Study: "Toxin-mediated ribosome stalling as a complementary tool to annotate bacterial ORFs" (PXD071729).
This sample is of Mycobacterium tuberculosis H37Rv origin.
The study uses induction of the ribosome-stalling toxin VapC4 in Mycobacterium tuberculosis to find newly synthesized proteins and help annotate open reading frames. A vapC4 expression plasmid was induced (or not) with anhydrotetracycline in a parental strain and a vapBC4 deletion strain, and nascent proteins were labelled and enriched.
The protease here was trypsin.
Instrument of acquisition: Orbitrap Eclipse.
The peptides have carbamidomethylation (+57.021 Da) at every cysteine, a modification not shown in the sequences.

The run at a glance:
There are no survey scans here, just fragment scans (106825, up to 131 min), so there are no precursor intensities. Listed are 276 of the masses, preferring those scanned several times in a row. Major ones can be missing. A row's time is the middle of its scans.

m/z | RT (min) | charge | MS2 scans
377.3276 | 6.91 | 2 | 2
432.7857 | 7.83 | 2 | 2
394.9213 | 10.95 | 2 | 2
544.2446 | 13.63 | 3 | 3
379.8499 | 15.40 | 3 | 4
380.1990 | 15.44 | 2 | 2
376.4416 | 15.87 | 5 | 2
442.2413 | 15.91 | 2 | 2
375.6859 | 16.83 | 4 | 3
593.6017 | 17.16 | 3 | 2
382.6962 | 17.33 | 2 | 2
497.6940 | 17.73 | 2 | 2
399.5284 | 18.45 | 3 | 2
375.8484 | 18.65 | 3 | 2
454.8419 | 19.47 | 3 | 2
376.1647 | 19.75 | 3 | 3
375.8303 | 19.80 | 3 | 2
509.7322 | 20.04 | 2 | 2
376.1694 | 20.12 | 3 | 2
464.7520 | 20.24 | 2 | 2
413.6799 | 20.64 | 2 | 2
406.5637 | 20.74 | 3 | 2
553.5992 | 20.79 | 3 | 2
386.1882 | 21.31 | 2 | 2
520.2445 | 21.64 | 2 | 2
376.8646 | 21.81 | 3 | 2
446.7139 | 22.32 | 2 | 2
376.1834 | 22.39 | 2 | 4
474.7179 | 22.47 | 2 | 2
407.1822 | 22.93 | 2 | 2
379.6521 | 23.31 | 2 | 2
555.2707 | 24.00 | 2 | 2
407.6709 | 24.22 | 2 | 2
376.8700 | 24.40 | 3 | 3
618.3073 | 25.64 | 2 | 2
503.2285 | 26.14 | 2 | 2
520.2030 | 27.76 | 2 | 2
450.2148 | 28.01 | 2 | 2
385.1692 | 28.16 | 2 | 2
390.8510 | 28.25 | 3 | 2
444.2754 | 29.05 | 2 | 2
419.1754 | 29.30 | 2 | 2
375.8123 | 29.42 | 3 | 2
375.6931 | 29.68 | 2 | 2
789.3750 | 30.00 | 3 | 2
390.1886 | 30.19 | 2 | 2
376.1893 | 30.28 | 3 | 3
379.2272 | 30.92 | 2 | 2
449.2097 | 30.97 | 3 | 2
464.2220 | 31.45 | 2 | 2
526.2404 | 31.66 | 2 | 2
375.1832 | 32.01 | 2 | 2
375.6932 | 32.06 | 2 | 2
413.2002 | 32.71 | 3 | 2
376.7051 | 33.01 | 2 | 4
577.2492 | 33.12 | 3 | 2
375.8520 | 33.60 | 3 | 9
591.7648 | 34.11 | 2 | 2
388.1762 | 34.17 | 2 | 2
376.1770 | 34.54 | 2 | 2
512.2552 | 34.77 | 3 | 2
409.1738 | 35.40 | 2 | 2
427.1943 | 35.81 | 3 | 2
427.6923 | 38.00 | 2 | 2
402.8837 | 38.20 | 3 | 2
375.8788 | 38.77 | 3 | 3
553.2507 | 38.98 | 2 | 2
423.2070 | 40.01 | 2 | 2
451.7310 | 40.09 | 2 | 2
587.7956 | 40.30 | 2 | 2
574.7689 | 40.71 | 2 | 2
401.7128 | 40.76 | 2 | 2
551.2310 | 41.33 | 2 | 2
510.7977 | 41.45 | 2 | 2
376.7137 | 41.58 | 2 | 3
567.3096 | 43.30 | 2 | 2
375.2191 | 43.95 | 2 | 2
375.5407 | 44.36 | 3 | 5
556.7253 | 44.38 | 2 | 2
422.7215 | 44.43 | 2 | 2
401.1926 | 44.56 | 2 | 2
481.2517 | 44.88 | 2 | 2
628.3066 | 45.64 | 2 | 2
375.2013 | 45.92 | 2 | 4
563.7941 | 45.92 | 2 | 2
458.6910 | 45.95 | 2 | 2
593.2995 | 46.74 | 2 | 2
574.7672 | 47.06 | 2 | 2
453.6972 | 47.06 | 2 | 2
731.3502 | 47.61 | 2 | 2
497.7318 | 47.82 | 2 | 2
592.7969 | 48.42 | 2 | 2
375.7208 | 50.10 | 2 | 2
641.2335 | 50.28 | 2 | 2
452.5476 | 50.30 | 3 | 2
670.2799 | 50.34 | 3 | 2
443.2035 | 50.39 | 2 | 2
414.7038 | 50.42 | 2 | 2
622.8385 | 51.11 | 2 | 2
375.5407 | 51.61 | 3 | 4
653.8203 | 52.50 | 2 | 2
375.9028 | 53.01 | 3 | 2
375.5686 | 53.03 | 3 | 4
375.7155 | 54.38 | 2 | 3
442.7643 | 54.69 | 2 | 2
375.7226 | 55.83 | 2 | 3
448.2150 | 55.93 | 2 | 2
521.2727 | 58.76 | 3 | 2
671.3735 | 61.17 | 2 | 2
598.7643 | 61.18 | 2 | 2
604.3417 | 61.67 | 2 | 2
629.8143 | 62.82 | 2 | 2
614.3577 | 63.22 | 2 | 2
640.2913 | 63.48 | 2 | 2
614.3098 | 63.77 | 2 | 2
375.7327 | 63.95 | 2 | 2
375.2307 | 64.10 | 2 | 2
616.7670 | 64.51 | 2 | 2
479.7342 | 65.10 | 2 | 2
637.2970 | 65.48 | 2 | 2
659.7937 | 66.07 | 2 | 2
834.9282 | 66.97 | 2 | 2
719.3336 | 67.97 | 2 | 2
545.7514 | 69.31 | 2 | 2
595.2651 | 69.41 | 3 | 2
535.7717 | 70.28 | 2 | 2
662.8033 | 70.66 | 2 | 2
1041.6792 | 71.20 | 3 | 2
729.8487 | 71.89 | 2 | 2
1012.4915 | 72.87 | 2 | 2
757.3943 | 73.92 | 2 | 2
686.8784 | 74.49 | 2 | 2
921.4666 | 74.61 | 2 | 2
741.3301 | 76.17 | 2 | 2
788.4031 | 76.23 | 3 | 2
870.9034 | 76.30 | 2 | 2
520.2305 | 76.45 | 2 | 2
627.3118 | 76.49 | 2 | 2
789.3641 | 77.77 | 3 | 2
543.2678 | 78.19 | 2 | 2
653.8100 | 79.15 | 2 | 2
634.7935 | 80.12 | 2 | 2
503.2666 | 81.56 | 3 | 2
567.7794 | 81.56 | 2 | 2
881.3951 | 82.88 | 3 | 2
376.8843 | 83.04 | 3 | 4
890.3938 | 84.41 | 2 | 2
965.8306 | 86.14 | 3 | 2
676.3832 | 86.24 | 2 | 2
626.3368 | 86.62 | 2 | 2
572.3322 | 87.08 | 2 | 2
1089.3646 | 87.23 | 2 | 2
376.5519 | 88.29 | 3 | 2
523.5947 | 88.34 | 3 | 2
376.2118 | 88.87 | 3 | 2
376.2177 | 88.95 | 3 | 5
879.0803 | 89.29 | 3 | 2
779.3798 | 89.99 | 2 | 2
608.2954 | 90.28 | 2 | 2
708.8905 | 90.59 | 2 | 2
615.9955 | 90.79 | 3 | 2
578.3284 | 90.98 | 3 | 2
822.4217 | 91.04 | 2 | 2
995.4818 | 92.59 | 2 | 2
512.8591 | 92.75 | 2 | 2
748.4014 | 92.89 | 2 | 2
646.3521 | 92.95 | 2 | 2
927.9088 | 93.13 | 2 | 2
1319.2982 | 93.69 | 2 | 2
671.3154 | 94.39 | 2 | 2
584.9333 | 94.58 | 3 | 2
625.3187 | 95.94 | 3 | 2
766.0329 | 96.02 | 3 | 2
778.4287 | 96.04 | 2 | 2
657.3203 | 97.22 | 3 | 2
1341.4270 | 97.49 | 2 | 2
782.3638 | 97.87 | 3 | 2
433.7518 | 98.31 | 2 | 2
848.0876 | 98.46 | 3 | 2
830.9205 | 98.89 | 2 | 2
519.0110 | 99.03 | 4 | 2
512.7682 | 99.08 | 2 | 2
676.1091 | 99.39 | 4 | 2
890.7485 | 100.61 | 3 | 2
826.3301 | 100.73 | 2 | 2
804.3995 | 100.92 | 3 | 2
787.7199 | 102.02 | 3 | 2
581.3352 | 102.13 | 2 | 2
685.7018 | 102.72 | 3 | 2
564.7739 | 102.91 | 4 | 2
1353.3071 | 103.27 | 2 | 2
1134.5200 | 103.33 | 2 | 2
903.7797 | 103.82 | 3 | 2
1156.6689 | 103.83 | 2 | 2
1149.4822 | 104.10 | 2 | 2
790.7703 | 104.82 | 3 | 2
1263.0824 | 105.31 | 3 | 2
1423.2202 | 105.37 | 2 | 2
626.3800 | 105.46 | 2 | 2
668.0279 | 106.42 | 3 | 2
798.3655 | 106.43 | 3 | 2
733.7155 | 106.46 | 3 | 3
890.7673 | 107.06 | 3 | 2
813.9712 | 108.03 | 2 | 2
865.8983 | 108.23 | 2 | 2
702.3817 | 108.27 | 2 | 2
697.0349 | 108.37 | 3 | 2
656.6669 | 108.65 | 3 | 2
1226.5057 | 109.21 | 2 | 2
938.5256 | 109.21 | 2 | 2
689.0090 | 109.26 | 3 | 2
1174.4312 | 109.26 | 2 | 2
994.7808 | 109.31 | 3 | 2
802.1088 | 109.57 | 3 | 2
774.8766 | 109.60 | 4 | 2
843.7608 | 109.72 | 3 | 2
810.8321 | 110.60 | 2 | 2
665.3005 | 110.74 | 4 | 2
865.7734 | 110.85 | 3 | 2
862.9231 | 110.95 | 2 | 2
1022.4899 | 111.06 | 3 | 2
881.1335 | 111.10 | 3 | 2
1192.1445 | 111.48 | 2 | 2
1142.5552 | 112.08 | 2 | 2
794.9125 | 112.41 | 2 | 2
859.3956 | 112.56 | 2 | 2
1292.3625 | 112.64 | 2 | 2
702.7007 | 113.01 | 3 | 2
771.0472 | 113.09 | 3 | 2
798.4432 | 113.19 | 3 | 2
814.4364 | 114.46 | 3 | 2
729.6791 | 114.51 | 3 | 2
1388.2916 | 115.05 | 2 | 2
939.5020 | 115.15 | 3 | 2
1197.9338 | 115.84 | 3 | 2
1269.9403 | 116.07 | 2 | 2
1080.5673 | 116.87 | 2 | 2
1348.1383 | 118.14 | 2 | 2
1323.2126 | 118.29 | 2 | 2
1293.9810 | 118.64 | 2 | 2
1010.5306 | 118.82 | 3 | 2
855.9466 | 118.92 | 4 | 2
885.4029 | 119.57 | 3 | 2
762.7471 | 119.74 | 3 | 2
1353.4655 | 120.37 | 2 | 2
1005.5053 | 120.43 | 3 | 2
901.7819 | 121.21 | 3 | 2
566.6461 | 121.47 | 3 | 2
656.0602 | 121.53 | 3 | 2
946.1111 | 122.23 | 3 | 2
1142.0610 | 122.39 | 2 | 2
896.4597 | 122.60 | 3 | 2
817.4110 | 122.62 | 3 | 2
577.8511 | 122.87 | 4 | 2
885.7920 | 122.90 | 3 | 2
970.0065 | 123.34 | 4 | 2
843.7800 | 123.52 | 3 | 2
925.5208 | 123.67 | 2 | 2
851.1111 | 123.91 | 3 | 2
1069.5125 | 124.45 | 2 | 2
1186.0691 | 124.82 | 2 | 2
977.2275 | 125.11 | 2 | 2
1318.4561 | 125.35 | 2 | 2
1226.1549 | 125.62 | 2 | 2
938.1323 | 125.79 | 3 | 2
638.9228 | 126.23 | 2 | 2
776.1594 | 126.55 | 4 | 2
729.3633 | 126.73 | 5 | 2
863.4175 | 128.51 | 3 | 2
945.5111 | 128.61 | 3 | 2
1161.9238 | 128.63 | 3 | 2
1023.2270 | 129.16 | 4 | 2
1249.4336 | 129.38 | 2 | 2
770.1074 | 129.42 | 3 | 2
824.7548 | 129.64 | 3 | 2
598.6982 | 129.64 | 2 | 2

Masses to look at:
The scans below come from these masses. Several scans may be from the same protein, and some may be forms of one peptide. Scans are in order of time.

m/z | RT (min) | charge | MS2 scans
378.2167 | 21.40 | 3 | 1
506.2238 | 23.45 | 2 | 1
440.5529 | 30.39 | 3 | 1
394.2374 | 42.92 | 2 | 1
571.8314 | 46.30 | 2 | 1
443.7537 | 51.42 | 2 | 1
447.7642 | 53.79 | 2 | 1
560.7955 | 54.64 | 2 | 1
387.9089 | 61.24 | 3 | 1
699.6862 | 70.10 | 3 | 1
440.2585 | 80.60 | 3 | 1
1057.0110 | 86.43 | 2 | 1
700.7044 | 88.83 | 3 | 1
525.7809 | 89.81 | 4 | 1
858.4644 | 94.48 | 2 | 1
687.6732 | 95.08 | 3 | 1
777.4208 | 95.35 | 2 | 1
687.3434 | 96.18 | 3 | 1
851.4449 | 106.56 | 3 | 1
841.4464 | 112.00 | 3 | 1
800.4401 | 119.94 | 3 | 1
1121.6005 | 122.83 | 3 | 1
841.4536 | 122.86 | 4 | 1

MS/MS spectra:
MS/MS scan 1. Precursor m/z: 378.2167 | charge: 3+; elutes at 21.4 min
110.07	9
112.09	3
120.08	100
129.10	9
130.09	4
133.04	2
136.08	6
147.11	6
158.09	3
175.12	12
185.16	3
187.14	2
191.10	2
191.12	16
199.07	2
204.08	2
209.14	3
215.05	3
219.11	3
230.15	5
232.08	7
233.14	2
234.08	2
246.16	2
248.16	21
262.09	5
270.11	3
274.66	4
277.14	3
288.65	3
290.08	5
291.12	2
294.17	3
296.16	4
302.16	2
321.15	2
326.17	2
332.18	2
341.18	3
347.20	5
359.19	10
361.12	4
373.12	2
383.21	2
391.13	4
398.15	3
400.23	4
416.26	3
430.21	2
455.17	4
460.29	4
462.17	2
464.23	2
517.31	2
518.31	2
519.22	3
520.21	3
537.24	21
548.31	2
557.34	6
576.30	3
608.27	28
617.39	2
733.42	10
Candidate sequences:
  HRPGQPLATR, 90%
Fragment matches: imm(H) 110.07, imm(R-NH3) 112.09, y1-NH3 158.09, y1 175.12, b2-NH3 277.14, b5(2+) 288.65, b2 294.17, y3 347.20, y4 460.29, a5 548.31, y5 557.34, b5 576.30

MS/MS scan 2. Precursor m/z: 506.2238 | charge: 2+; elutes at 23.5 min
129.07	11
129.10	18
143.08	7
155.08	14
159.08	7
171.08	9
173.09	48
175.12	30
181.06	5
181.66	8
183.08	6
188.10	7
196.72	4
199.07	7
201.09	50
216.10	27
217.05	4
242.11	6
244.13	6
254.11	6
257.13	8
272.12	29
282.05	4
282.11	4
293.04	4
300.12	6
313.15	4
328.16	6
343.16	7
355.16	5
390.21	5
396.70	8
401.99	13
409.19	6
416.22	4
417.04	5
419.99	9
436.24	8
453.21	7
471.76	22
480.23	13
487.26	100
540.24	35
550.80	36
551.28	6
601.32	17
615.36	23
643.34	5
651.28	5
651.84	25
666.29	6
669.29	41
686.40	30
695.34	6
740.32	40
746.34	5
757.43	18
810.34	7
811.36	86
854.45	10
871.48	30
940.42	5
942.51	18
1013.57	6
Candidate sequences:
  AEAAESYDR, 99%
Fragment matches: a2 173.09, y1 175.12, b2-H2O 183.08, b2 201.09, a3 244.13, b3-H2O 254.11, b3 272.12, b4 343.16, y3 453.21, y4 540.24, y5 669.29, y6 740.32, y7 811.36
Probable co-eluting peptide: TNTTSAANAAKPSGAR, 3+, precursor 506.60. Ions: b2 216.10, y4 390.21, y5 487.26, y6 615.36, y7 686.40, y8 757.43, y9 871.48, y10 942.51

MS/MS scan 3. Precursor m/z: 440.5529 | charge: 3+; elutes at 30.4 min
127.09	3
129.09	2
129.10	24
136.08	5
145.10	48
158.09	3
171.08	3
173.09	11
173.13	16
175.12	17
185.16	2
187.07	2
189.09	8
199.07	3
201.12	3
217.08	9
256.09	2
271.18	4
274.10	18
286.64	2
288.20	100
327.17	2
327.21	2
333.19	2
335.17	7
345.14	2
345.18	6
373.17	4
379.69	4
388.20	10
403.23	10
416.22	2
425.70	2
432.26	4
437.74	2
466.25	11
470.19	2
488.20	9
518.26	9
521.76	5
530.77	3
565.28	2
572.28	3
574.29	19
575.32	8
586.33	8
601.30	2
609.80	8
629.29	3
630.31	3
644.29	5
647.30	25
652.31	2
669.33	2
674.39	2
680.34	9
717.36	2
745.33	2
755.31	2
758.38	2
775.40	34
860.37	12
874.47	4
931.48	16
Candidate sequences:
  TASEGVKEDDIR, 99%
Fragment matches: a2 145.10, y1-NH3 158.09, b2 173.09, y1 175.12, int. EG 187.07, int. SE-CO 189.09, int. SE-H2O 199.07, int. SE 217.08, int. SEG-H2O 256.09, y2-NH3 271.18, int. SEG 274.10, y2 288.20, int. KED 373.17, y6-NH3(2+) 379.69, y6(2+) 388.20, y3 403.23, y7(2+) 437.74, y8(2+) 466.25, int. KEDD 488.20, y4 518.26, y9-H2O(2+) 521.76, y9(2+) 530.77, y10-H2O(2+) 565.28, y10(2+) 574.29, y11(2+) 609.80, y5-H2O 629.29, y5 647.30, y6 775.40, y7 874.47, y8 931.48

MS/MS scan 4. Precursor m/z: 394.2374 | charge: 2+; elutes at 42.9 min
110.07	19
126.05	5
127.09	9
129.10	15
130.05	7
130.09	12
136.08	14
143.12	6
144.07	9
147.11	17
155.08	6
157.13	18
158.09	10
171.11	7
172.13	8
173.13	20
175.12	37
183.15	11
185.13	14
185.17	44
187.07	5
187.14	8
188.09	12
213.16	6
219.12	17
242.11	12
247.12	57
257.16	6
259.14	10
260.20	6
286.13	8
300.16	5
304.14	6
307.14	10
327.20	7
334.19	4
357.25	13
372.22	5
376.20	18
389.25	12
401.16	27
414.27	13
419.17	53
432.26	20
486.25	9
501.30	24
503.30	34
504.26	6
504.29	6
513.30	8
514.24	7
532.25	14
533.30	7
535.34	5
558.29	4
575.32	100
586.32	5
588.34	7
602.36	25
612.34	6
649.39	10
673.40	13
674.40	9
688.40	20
Candidate sequences:
  VIGELTR, 85%
  none of these, 15%
Fragment matches: y1-NH3 158.09, y1 175.12, a2 185.17, b2 213.16, y2-NH3 259.14, int. IGE 300.16, y3-NH3 372.22, y3 389.25, y5-NH3 558.29, y5 575.32, y6 688.40

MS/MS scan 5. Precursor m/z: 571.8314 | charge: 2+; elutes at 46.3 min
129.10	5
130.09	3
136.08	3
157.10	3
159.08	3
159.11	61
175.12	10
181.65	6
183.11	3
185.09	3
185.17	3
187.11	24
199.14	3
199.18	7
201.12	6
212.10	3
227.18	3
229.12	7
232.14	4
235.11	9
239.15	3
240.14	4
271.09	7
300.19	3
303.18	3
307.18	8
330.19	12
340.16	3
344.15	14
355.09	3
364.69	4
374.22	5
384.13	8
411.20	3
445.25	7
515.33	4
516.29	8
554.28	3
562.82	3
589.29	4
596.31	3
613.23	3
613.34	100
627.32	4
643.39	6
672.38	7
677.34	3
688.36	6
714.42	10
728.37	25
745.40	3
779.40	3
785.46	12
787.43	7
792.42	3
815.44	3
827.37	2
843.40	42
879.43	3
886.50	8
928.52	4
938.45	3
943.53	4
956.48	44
Candidate sequences:
  QKVVVEIDGR, 90%
Fragment matches: y1 175.12, y2 232.14, b2-H2O 239.15, b2-NH3 240.14, parent-H2O(2+) 562.82, y5 589.29, y6 688.36, y7 787.43, y8 886.50
Probable co-eluting peptide: SVLDDPAAAQR, 2+, precursor 571.79. Ions: b2 187.11, b3 300.19, y2 303.18, y3 374.22, y4 445.25, y5 516.29, y6 613.34, y7 728.37, y8 843.40, y9 956.48

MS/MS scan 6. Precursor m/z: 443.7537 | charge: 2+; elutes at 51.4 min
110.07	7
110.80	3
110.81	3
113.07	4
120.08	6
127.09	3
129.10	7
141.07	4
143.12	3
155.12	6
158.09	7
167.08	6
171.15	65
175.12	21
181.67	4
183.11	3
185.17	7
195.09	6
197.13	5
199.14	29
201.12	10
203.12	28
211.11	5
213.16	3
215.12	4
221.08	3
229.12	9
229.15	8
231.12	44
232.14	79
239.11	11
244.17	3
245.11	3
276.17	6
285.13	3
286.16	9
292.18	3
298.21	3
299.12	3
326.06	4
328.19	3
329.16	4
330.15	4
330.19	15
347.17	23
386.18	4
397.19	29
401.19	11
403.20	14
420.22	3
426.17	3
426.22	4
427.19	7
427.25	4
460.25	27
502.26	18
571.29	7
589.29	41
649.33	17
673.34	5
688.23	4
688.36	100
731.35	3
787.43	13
Relative to scan 5, this peptide measures about 256.16 Da lighter. Shared peaks include scan 5's y1, y2, y5, y6 and y7.
Candidate sequences:
  VVVEIDGR, 99%
Fragment matches: y1-NH3 158.09, a2 171.15, y1 175.12, b2 199.14, int. VE-CO 201.12, int. VE-H2O 211.11, y2-NH3 215.12, int. VE 229.12, y2 232.14, b3 298.21, int. VVE 328.19, y3-H2O 329.16, y3-NH3 330.15, y3 347.17, b4 427.25, y4 460.25, y5-H2O 571.29, y5 589.29, y6 688.36, y7 787.43

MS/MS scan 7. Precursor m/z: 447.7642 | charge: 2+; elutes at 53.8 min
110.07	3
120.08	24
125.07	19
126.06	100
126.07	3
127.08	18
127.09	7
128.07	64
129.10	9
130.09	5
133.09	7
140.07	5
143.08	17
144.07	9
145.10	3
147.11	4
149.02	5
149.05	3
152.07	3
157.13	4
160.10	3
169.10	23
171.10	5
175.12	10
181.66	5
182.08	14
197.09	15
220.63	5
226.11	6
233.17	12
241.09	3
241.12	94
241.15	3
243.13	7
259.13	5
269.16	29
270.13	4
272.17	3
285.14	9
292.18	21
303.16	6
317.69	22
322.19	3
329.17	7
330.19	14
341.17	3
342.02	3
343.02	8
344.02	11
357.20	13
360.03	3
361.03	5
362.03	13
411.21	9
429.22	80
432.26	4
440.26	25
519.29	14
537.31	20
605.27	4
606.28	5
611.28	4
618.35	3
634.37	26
Candidate sequences:
  FLPPPAPR, 98%
Fragment matches: imm(F) 120.08, y1 175.12, y4(2+) 220.63, a2 233.17, y5(2+) 269.16, y2 272.17, y6(2+) 317.69, y4 440.26, y5 537.31, y6 634.37

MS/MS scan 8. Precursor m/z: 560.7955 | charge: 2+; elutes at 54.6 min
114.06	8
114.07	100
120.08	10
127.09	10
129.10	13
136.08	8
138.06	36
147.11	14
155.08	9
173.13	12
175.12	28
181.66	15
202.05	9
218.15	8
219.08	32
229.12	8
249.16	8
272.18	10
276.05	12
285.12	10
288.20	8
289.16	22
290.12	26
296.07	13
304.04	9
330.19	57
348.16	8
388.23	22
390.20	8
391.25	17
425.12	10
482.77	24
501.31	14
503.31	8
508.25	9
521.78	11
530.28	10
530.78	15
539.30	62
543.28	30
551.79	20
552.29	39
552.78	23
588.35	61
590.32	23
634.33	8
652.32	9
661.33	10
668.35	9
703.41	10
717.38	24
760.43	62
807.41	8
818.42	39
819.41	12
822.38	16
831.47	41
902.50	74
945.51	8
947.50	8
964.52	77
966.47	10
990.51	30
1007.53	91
Candidate sequences:
  AM(+15.99)AAGLSSLAGR, 99%
Fragment matches: b2-CH4SO 155.08, y1 175.12, b2 219.08, b3 290.12, parent-H2O(2+) 551.79, parent-NH3(2+) 552.29, y6 590.32, y7 703.41, y8 760.43, b9 818.42, y9 831.47, y10 902.50

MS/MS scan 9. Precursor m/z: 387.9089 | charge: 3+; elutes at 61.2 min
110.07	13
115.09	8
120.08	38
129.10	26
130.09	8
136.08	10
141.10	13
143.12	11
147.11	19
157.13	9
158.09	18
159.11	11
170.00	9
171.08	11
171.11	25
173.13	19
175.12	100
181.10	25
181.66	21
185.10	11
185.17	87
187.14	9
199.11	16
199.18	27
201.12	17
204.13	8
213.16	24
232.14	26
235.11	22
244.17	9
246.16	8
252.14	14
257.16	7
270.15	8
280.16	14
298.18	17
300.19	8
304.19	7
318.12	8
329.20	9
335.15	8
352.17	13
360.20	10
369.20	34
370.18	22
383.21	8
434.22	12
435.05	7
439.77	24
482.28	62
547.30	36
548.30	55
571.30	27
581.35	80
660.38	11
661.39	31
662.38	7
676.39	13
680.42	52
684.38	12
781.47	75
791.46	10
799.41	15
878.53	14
Candidate sequences:
  IVAPTVVIHGR, 99%
Fragment matches: imm(H) 110.07, int. VA-CO 143.12, y1-NH3 158.09, int. VA 171.11, int. TV-CO 173.13, y1 175.12, int. PT-H2O 181.10, y3(2+) 185.10, a2 185.17, int. PT 199.11, int. TV 201.12, b2 213.16, y2 232.14, int. APT-H2O 252.14, int. APT 270.15, int. PTV-H2O 280.16, int. PTV 298.18, int. TVV 300.19, y3-NH3 352.17, y3 369.20, y8(2+) 439.77, y4 482.28, y7 781.47, y8 878.53
Probable co-eluting peptide: TDFDLSTHAR, 3+, precursor 388.19. Ions: y2 246.16, y3 383.21, y5 571.30, y6 684.38, y7 799.41

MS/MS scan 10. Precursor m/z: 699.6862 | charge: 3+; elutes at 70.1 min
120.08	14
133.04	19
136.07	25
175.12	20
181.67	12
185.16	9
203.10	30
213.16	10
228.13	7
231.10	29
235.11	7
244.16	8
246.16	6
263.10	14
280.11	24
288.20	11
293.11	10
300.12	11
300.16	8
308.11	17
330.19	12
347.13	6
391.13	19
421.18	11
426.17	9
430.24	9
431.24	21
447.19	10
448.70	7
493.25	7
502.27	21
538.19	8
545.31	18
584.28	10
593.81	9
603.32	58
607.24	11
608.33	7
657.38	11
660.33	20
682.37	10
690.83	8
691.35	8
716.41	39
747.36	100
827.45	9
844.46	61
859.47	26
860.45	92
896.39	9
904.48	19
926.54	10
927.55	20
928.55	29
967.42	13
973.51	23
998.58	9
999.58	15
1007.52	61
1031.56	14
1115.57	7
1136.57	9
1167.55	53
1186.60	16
Candidate sequences:
  GAHTGAAASGDAVTAPMQGTVVK, 60%
  none of these, 40%
Fragment matches: y8(2+) 430.24, b11(2+) 448.70, b14(2+) 584.28, y8 859.47, b11 896.39, b12 967.42, y10 1031.56, b14 1167.55
Probable co-eluting peptide: TECFLSDQEIR, 2+, precursor 699.32. Ions: y1 175.12, b2 231.10, y2 288.20, b3 391.13, b4 538.19, y4 545.31, y5 660.33, y6 747.36, y7 860.45, y8 1007.52

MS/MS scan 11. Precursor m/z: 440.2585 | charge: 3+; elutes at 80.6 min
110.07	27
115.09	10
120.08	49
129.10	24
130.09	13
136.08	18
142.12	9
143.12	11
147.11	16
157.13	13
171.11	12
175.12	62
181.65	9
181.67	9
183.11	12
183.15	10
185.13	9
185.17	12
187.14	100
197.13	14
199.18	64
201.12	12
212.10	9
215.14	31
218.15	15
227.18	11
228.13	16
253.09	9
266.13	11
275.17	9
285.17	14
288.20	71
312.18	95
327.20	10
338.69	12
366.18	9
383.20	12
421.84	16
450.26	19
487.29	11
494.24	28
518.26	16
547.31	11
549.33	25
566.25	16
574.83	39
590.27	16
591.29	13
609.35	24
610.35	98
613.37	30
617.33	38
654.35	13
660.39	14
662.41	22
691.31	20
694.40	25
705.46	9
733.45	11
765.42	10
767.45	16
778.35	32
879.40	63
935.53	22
Candidate sequences:
  VAGRPAGPPIRLD, 99%
Fragment matches: a2 143.12, b2 171.11, b3 228.13, b10-NH3(2+) 450.26, y11(2+) 574.83, b7 609.35, y12(2+) 610.35, y5 613.37, y7 767.45, y9 935.53
Probable co-eluting peptide: LITLTSTYDHR, 3+, precursor 440.57. Ions: y1 175.12, b2 227.18, y2 312.18, y4 590.27, y5 691.31, y6 778.35, y7 879.40

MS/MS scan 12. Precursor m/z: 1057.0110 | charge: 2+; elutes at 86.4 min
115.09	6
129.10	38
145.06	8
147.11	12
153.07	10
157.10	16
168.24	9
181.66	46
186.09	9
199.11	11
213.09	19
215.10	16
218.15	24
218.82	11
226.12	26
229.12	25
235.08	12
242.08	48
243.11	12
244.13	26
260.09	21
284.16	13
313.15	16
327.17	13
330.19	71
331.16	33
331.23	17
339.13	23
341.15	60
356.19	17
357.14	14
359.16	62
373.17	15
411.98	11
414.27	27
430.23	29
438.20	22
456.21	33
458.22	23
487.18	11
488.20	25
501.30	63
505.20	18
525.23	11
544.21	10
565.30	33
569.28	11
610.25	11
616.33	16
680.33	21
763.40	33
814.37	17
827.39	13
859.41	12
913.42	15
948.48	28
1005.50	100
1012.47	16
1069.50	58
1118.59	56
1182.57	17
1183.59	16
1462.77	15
Candidate sequences:
  VDSGVETGSVIGGQFDSM(+15.99)LAK, 99%
Fragment matches: y1-H2O 129.10, y1 147.11, b2 215.10, y2 218.15, int. SGV-H2O 226.12, int. DSG-H2O 242.08, int. GGQ 243.11, int. SGV 244.13, int. DSG 260.09, a4 331.16, y3 331.23, b4-H2O 341.15, int. IGGQ 356.19, b4 359.16, y4-CH4SO 414.27, a5 430.23, b5 458.22, y5-CH4SO 501.30, y5 565.30, y6-CH4SO 616.33, y6 680.33, y7-CH4SO 763.40, b9-H2O 814.37, y7 827.39, b10-H2O 913.42, y9-CH4SO 948.48, y10-CH4SO 1005.50, y9 1012.47, y10 1069.50, y11-CH4SO 1118.59, y11 1182.57

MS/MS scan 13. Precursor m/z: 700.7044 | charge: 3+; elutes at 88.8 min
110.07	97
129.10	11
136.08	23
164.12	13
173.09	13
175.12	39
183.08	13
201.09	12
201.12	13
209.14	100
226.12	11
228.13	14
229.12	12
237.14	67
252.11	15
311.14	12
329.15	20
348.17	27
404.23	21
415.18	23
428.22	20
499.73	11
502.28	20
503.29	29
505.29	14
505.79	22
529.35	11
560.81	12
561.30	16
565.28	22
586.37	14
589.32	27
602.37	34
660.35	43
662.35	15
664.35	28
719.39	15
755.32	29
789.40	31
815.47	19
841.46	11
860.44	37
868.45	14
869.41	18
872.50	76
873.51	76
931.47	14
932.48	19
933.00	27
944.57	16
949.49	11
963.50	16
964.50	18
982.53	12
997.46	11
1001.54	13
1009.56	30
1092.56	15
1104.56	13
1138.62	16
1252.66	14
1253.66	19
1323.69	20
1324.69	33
Candidate sequences:
  HVEAQVIADQHGNVVVAGTR, 99%
Fragment matches: imm(H) 110.07, int. EA-CO 173.09, y1 175.12, int. EA-H2O 183.08, int. EA 201.09, int. VE-CO 201.12, a2 209.14, int. QV 228.13, int. VE 229.12, b2 237.14, int. EAQ-H2O 311.14, int. EAQ 329.15, b3-H2O 348.17, y4 404.23, int. VEAQ 428.22, y5 503.29, y10(2+) 505.29, y11-NH3(2+) 560.81, y11-NH3(2+) isotope 561.30, b5 565.28, y6 602.37, y13(2+) 662.35, b6 664.35, y8 815.47, y9 872.50, y9 isotope 873.51, y18(2+) 932.48, b9 963.50, b9 isotope 964.50, y10 1009.56, y12 1252.66, y12 isotope 1253.66, y13 1323.69
Probable co-eluting peptide: NHYPQDIEATAAEASPMVR, 3+, precursor 700.67. Ions: b2 252.11, b3 415.18, y4 502.28, y5 589.32, y6 660.35, b6 755.32, y7 789.40, y8 860.44, y9 931.47

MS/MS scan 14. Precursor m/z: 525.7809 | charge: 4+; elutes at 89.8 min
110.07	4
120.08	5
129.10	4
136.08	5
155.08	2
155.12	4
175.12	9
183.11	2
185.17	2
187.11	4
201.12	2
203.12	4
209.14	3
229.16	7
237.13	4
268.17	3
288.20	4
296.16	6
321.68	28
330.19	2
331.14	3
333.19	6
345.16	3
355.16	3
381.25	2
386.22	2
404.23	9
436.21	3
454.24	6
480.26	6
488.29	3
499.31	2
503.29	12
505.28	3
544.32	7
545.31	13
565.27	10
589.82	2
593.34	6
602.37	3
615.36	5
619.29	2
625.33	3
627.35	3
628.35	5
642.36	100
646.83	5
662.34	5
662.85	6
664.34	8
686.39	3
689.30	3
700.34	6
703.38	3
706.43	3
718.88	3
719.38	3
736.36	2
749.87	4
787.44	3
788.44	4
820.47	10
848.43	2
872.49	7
The same neutral mass as scan 13, at another charge. Recurring here: that scan's b6, y1, y4, y5, y6, y9, y10(2+) and y13(2+).
Candidate sequences:
  HVEAQVIADQHGNVVVAGTR, 99%
Fragment matches: imm(H) 110.07, y1 175.12, a2 209.14, b2 237.13, y3 333.19, y4 404.23, y5 503.29, y10(2+) 505.28, b5 565.27, y6 602.37, y13(2+) 662.34, y13(2+) isotope 662.85, b6 664.34, b13(2+) 700.34, y14(2+) 718.88, y14(2+) isotope 719.38, b14(2+) 749.87, y9 872.49
Probable co-eluting peptide: CAVLDEVTAAGLQAR, 3+, precursor 525.27. Ions: b3 331.14, y5 544.32, y6 615.36, y8 787.44

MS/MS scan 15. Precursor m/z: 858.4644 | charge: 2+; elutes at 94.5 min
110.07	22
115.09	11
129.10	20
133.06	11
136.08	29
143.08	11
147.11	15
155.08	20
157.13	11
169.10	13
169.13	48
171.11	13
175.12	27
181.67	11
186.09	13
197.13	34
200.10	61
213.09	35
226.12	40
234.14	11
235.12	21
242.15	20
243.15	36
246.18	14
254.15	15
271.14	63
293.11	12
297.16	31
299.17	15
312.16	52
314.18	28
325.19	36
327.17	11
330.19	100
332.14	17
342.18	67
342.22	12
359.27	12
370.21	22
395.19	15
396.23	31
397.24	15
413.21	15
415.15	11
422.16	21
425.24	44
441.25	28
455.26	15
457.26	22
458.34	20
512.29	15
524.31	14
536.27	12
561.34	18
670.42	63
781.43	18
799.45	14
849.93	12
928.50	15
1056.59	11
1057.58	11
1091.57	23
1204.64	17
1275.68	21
Candidate sequences:
  AAGAAVALYEEPDVLVK, 99%
Fragment matches: a2 115.09, y1-H2O 129.10, imm(Y) 136.08, b2 143.08, y1 147.11, b3 200.10, int. AAV 242.15, a4 243.15, y2 246.18, b4 271.14, int. GAAV 299.17, int. PDV 312.16, a5 314.18, b5 342.18, y3 359.27, int. YEE 422.16, int. PDVL 425.24, b6 441.25, y4 458.34, b7 512.29, int. PDVLV 524.31, y6 670.42, y7 799.45, y8 928.50, y9 1091.57, y10 1204.64, y11 1275.68

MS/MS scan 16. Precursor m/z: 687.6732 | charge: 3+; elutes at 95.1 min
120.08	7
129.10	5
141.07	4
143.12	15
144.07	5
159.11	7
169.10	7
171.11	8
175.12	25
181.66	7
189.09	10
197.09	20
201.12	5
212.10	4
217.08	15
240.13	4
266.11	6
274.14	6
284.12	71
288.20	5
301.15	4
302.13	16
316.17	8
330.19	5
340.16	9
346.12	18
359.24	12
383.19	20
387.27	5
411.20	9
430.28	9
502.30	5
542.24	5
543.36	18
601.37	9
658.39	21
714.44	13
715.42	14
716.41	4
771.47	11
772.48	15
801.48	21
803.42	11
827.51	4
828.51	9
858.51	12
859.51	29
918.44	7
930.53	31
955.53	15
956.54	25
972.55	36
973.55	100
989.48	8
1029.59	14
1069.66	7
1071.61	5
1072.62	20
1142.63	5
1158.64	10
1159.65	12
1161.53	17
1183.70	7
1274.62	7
Candidate sequences:
  AVVSDPAFIGDAN(+0.98)GFSVHTR, 90%
Fragment matches: imm(F) 120.08, a2 143.12, b2 171.11, y1 175.12, y7 803.42, y8 918.44, y9 989.48, y11 1161.53, y12 1274.62

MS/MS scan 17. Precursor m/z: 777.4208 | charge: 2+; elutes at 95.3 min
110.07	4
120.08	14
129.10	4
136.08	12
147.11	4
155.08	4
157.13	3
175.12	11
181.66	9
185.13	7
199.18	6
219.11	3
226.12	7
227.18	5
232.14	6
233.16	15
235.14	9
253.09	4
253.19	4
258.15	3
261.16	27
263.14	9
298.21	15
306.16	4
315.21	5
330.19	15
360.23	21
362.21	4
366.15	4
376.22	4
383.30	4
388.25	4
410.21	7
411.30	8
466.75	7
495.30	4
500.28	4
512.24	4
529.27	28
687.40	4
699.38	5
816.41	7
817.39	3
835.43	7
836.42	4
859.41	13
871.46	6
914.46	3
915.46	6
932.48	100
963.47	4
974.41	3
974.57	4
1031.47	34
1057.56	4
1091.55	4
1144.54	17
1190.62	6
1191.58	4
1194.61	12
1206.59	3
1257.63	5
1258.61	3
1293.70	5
Candidate sequences:
  FLVYVPGASSTGISR, 90%
Fragment matches: imm(F) 120.08, imm(Y) 136.08, int. PG 155.08, y1 175.12, int. PGA 226.12, a2 233.16, int. VY-CO 235.14, int. GIS 258.15, b2 261.16, int. VY 263.14, b3 360.23, int. VYV 362.21, int. LVY 376.22, y10(2+) 466.75, y9 835.43, y10-H2O 914.46, y10-NH3 915.46, y10 932.48, y12 1194.61
Probable co-eluting peptide: FAM(+15.99)SESSLADLLQK, 2+, precursor 778.39. Ions: y1 147.11, b2 219.11, b3 366.15, y3 388.25, y6 687.40, y11 1190.62

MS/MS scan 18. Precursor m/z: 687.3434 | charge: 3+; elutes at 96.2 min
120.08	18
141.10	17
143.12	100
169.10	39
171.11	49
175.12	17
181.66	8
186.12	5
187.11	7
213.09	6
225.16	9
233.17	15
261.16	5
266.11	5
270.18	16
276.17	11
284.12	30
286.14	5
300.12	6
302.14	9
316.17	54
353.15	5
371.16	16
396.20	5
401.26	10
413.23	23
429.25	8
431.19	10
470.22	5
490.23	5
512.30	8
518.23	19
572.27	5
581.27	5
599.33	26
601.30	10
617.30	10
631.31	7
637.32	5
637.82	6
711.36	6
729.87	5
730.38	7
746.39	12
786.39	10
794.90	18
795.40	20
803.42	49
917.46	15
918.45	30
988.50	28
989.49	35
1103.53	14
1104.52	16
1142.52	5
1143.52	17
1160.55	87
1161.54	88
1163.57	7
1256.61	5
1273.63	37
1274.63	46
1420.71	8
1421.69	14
Against scan 16, the neutral mass is about 0.99 Da lighter. Shared peaks include scan 16's b2, y1 and y7. Moved by the same mass: scan 16's y8 to 917.46, y9 to 988.50, y11 to 1160.55, y12 to 1273.63.
Candidate sequences:
  AVVSDPAFIGDANGFSVHTR, 99%
Fragment matches: imm(F) 120.08, int. PA-CO 141.10, a2 143.12, int. PA 169.10, b2 171.11, y1 175.12, int. VS 187.11, int. DP 213.09, int. FI-CO 233.17, int. FI 261.16, b3 270.18, y2 276.17, int. DPA 284.12, int. IGD 286.14, int. SDP 300.12, int. VSD 302.14, int. PAF 316.17, int. SDPA 371.16, y3-NH3 396.20, y3 413.23, int. PAFI 429.25, int. DPAF 431.19, y4 512.30, y11-NH3(2+) 572.27, y5 599.33, int. PAFIGD 601.30, y12(2+) 637.32, y6 746.39, y7-NH3 786.39, y15(2+) 794.90, y15(2+) isotope 795.40, y7 803.42, y8 917.46, y9 988.50, y10 1103.53, y10 isotope 1104.52, y11-NH3 1143.52, y11 1160.55, y11 isotope 1161.54, y12-NH3 1256.61, y12 1273.63, y12 isotope 1274.63

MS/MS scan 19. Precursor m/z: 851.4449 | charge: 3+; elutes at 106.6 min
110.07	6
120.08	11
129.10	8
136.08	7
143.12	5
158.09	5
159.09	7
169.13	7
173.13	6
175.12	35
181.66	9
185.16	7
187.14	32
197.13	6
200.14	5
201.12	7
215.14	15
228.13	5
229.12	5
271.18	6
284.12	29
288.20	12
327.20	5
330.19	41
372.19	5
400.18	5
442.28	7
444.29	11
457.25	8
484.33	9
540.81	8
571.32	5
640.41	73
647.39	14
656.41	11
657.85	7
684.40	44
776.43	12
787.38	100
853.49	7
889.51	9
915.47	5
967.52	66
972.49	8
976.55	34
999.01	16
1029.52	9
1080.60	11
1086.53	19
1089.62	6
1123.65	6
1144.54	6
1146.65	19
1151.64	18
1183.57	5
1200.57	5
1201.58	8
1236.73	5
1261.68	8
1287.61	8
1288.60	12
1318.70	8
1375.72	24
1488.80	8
Candidate sequences:
  RVEVSLPADLALSN(+0.98)GGGCDPVGVIR, 40%
  none of these, 60%
Fragment matches: b2-NH3(2+) 120.08, y1-NH3 158.09, y1 175.12, y2-NH3 271.18, int. PAD 284.12, y2 288.20, y4 444.29, b10(2+) 540.81, b5 571.32, y6 640.41, a6 656.41, b6 684.40, y8 915.47, b9 967.52, y9 972.49, y10 1029.52, b10 1080.60, y11 1086.53, a11 1123.65, b11 1151.64, y12-H2O 1183.57, y12 1201.58, y13 1288.60

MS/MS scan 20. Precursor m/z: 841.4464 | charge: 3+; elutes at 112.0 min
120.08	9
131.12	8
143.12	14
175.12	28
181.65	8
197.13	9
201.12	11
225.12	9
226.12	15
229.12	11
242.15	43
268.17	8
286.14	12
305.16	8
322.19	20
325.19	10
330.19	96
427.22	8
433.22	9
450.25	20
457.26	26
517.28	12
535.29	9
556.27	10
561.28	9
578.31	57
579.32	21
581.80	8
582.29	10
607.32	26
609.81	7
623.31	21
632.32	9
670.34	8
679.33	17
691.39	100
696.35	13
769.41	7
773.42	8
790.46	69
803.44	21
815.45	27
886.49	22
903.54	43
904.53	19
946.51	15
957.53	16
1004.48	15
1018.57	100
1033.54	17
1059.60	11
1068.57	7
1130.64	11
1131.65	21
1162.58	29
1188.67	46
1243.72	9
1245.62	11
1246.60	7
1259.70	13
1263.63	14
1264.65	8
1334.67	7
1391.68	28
Candidate sequences:
  LQVEHPVTEETAGIDLVLQQFR, 99%
Fragment matches: imm(F) 120.08, y1 175.12, int. PV 197.13, int. VT 201.12, b2-NH3 225.12, int. VE 229.12, b2 242.15, int. GID 286.14, y2-NH3 305.16, y2 322.19, int. PVTE 427.22, y3-NH3 433.22, y3 450.25, b9(2+) 517.28, y4-NH3 561.28, y4 578.31, b10(2+) 581.80, b10(2+) isotope 582.29, b5 607.32, b11-H2O(2+) 623.31, b11(2+) 632.32, y5 691.39, b13(2+) 696.35, y6-NH3 773.42, y6 790.46, b7 803.44, b8-H2O 886.49, y7 903.54, y8 1018.57, b9 1033.54, y9 1131.65, b10 1162.58, y10 1188.67, b11-H2O 1245.62, b11-NH3 1246.60, y11 1259.70, b11 1263.63, b12 1334.67, b13 1391.68
Probable co-eluting peptide: LPGAVLAIGNAPTALFR, 2+, precursor 840.99. Ions: b3 268.17, y9 946.51, y10 1059.60, y11 1130.64, y12 1243.72

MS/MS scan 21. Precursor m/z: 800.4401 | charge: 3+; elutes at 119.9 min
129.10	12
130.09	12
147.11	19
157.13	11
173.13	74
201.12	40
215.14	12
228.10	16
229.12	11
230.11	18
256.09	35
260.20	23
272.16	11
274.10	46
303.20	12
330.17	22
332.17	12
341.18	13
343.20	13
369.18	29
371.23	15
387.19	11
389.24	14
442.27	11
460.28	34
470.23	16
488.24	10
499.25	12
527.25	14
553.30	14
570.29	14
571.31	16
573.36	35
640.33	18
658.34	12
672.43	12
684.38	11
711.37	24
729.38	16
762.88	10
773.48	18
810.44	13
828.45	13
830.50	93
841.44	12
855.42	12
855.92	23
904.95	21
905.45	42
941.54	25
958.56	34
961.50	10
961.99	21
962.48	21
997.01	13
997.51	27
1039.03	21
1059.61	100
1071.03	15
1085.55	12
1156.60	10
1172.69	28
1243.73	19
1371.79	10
Candidate sequences:
  DGTITGLAVEAGAAITQGTVLAEIK, 99%
Fragment matches: y1-H2O 129.10, y1-NH3 130.09, y1 147.11, int. TV-CO 173.13, int. TV 201.12, int. TI 215.14, int. VE 229.12, int. TQ 230.11, b3-H2O 256.09, y2 260.20, int. GTI 272.16, b3 274.10, int. ITQ 343.20, b4-H2O 369.18, y3-H2O 371.23, b4 387.19, y3 389.24, y4-H2O 442.27, y4 460.28, b5 488.24, b6-H2O 527.25, y5 573.36, b7-H2O 640.33, b7 658.34, y6 672.43, b8-H2O 711.37, b8 729.38, y7 773.48, b9-H2O 810.44, b9 828.45, y8 830.50, y9-NH3 941.54, y9 958.56, y10 1059.61, b12 1085.55, b13 1156.60, y11 1172.69, y12 1243.73, y14 1371.79

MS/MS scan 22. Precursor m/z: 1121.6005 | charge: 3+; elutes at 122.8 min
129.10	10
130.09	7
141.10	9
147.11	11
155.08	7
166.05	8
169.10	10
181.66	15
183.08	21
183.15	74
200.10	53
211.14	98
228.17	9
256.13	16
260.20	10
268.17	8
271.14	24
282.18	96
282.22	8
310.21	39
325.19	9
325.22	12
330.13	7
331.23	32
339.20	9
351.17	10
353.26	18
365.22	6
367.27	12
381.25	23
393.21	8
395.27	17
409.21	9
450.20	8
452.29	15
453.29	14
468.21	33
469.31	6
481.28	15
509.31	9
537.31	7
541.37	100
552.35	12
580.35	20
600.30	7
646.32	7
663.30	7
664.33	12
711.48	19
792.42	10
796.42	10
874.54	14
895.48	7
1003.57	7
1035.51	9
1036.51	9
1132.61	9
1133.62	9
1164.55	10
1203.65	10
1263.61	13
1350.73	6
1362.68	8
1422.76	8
Candidate sequences:
  AQAPLVPGTPDPVKGADEVVAFAEEYGLPIAIK, 90%
Fragment matches: y1-H2O 129.10, y1-NH3 130.09, y1 147.11, b2-NH3 183.08, b2 200.10, int. PGT 256.13, y2 260.20, int. GLP 268.17, b3 271.14, int. APL 282.18, int. PLV 310.21, int. PVK 325.22, int. AEE 330.13, y3 331.23, b4-NH3 351.17, int. APLV 381.25, int. LPIA 395.27, int. PDPV 409.21, a5 453.29, int. PGTPD 468.21, b5 481.28, y5 541.37, a6 552.35, b6 580.35, y7 711.48, y8 874.54, y12 1350.73

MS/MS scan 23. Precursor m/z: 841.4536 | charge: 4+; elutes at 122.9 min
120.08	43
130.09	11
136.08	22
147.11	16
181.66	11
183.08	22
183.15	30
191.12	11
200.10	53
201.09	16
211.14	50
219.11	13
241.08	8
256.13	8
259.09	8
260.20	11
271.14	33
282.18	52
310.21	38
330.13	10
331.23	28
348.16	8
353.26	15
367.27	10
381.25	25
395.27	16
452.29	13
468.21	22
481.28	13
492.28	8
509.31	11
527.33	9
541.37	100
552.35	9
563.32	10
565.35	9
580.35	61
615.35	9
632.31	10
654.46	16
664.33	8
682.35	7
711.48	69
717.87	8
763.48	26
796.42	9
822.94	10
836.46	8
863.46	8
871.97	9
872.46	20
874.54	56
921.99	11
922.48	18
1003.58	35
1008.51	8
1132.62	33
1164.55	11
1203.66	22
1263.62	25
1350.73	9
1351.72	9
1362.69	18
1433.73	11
The same neutral mass as scan 22, at another charge and at about the same time. The peaks in common include scan 22's b6, y1, y2, y3, y5, y7, y8 and y12.
Candidate sequences:
  AQAPLVPGTPDPVKGADEVVAFAEEYGLPIAIK, 99%
Fragment matches: imm(F) 120.08, y1-NH3 130.09, imm(Y) 136.08, y1 147.11, b2-NH3 183.08, int. PL-CO 183.15, int. AF-CO 191.12, b2 200.10, int. AE 201.09, int. PL 211.14, int. AF 219.11, int. EE-H2O 241.08, int. PGT 256.13, int. EE 259.09, y2 260.20, b3 271.14, int. APL 282.18, int. PLV 310.21, int. AEE 330.13, y3 331.23, int. FAE 348.16, int. APLV 381.25, int. LPIA 395.27, int. PGTPD 468.21, b5 481.28, y5 541.37, a6 552.35, b6-NH3 563.32, b6 580.35, y6 654.46, y7 711.48, y8 874.54, b19(2+) 921.99, b19(2+) isotope 922.48, y9 1003.58, y10 1132.62, y11 1203.66, y12 1350.73, y12 isotope 1351.72

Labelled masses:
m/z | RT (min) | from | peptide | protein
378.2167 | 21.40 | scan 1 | HRPGQPLATR | lipG
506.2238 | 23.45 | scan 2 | AEAAESYDR | lipG
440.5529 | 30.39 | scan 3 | TASEGVKEDDIR | rne
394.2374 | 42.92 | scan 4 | VIGELTR | lipG
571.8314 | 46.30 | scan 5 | QKVVVEIDGR | accA3
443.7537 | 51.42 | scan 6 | VVVEIDGR | accA3 (or a close relative)
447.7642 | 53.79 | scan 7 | FLPPPAPR | lipG
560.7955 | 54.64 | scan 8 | AM(+15.99)AAGLSSLAGR | rne
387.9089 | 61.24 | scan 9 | IVAPTVVIHGR | lipG
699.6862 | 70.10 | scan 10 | GAHTGAAASGDAVTAPMQGTVVK (uncertain) | accA3, if the peptide is right
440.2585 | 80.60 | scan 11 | VAGRPAGPPIRLD | rne
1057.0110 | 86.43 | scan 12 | VDSGVETGSVIGGQFDSM(+15.99)LAK | accA3
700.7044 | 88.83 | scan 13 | HVEAQVIADQHGNVVVAGTR | accA3
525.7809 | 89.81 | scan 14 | HVEAQVIADQHGNVVVAGTR | accA3
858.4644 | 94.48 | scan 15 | AAGAAVALYEEPDVLVK | rne
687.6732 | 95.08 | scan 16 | AVVSDPAFIGDAN(+0.98)GFSVHTR | accA3
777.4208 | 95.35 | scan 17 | FLVYVPGASSTGISR | rne
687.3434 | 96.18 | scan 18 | AVVSDPAFIGDANGFSVHTR | accA3
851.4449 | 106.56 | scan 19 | RVEVSLPADLALSN(+0.98)GGGCDPVGVIR (only a guess) | accA3, if the peptide is right
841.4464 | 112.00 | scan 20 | LQVEHPVTEETAGIDLVLQQFR | accA3
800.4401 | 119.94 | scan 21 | DGTITGLAVEAGAAITQGTVLAEIK | accA3
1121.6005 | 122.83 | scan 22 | AQAPLVPGTPDPVKGADEVVAFAEEYGLPIAIK | accA3
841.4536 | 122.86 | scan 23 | AQAPLVPGTPDPVKGADEVVAFAEEYGLPIAIK | accA3

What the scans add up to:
- Scans 1, 2, 4, 7 and 9: 5 peptides of Probable lipase/esterase LipG (lipG, P96935). These scans cover residues 73-82, 154-161, 204-212, 239-249 and 289-295 of its 301 residues.
- Scans 3, 8, 11, 15 and 17: 5 peptides of Ribonuclease E (rne, P71905). These scans cover residues 460-474, 502-513, 537-553, 814-825 and 941-953 of its 953 residues.
- Scans 5, 6, 12, 13, 14, 16, 18, 20, 21, 22 and 23: 8 peptides of Biotin-dependent acyl-coenzyme A carboxylase alpha3 subunit (accA3, P96890). These scans cover residues 136-168, 218-237, 303-324, 377-397, 433-452, 479-488 and 576-600 of its 600 residues. 1 of the peptides could also come from a close relative. Scans 10 and 19 may belong here too.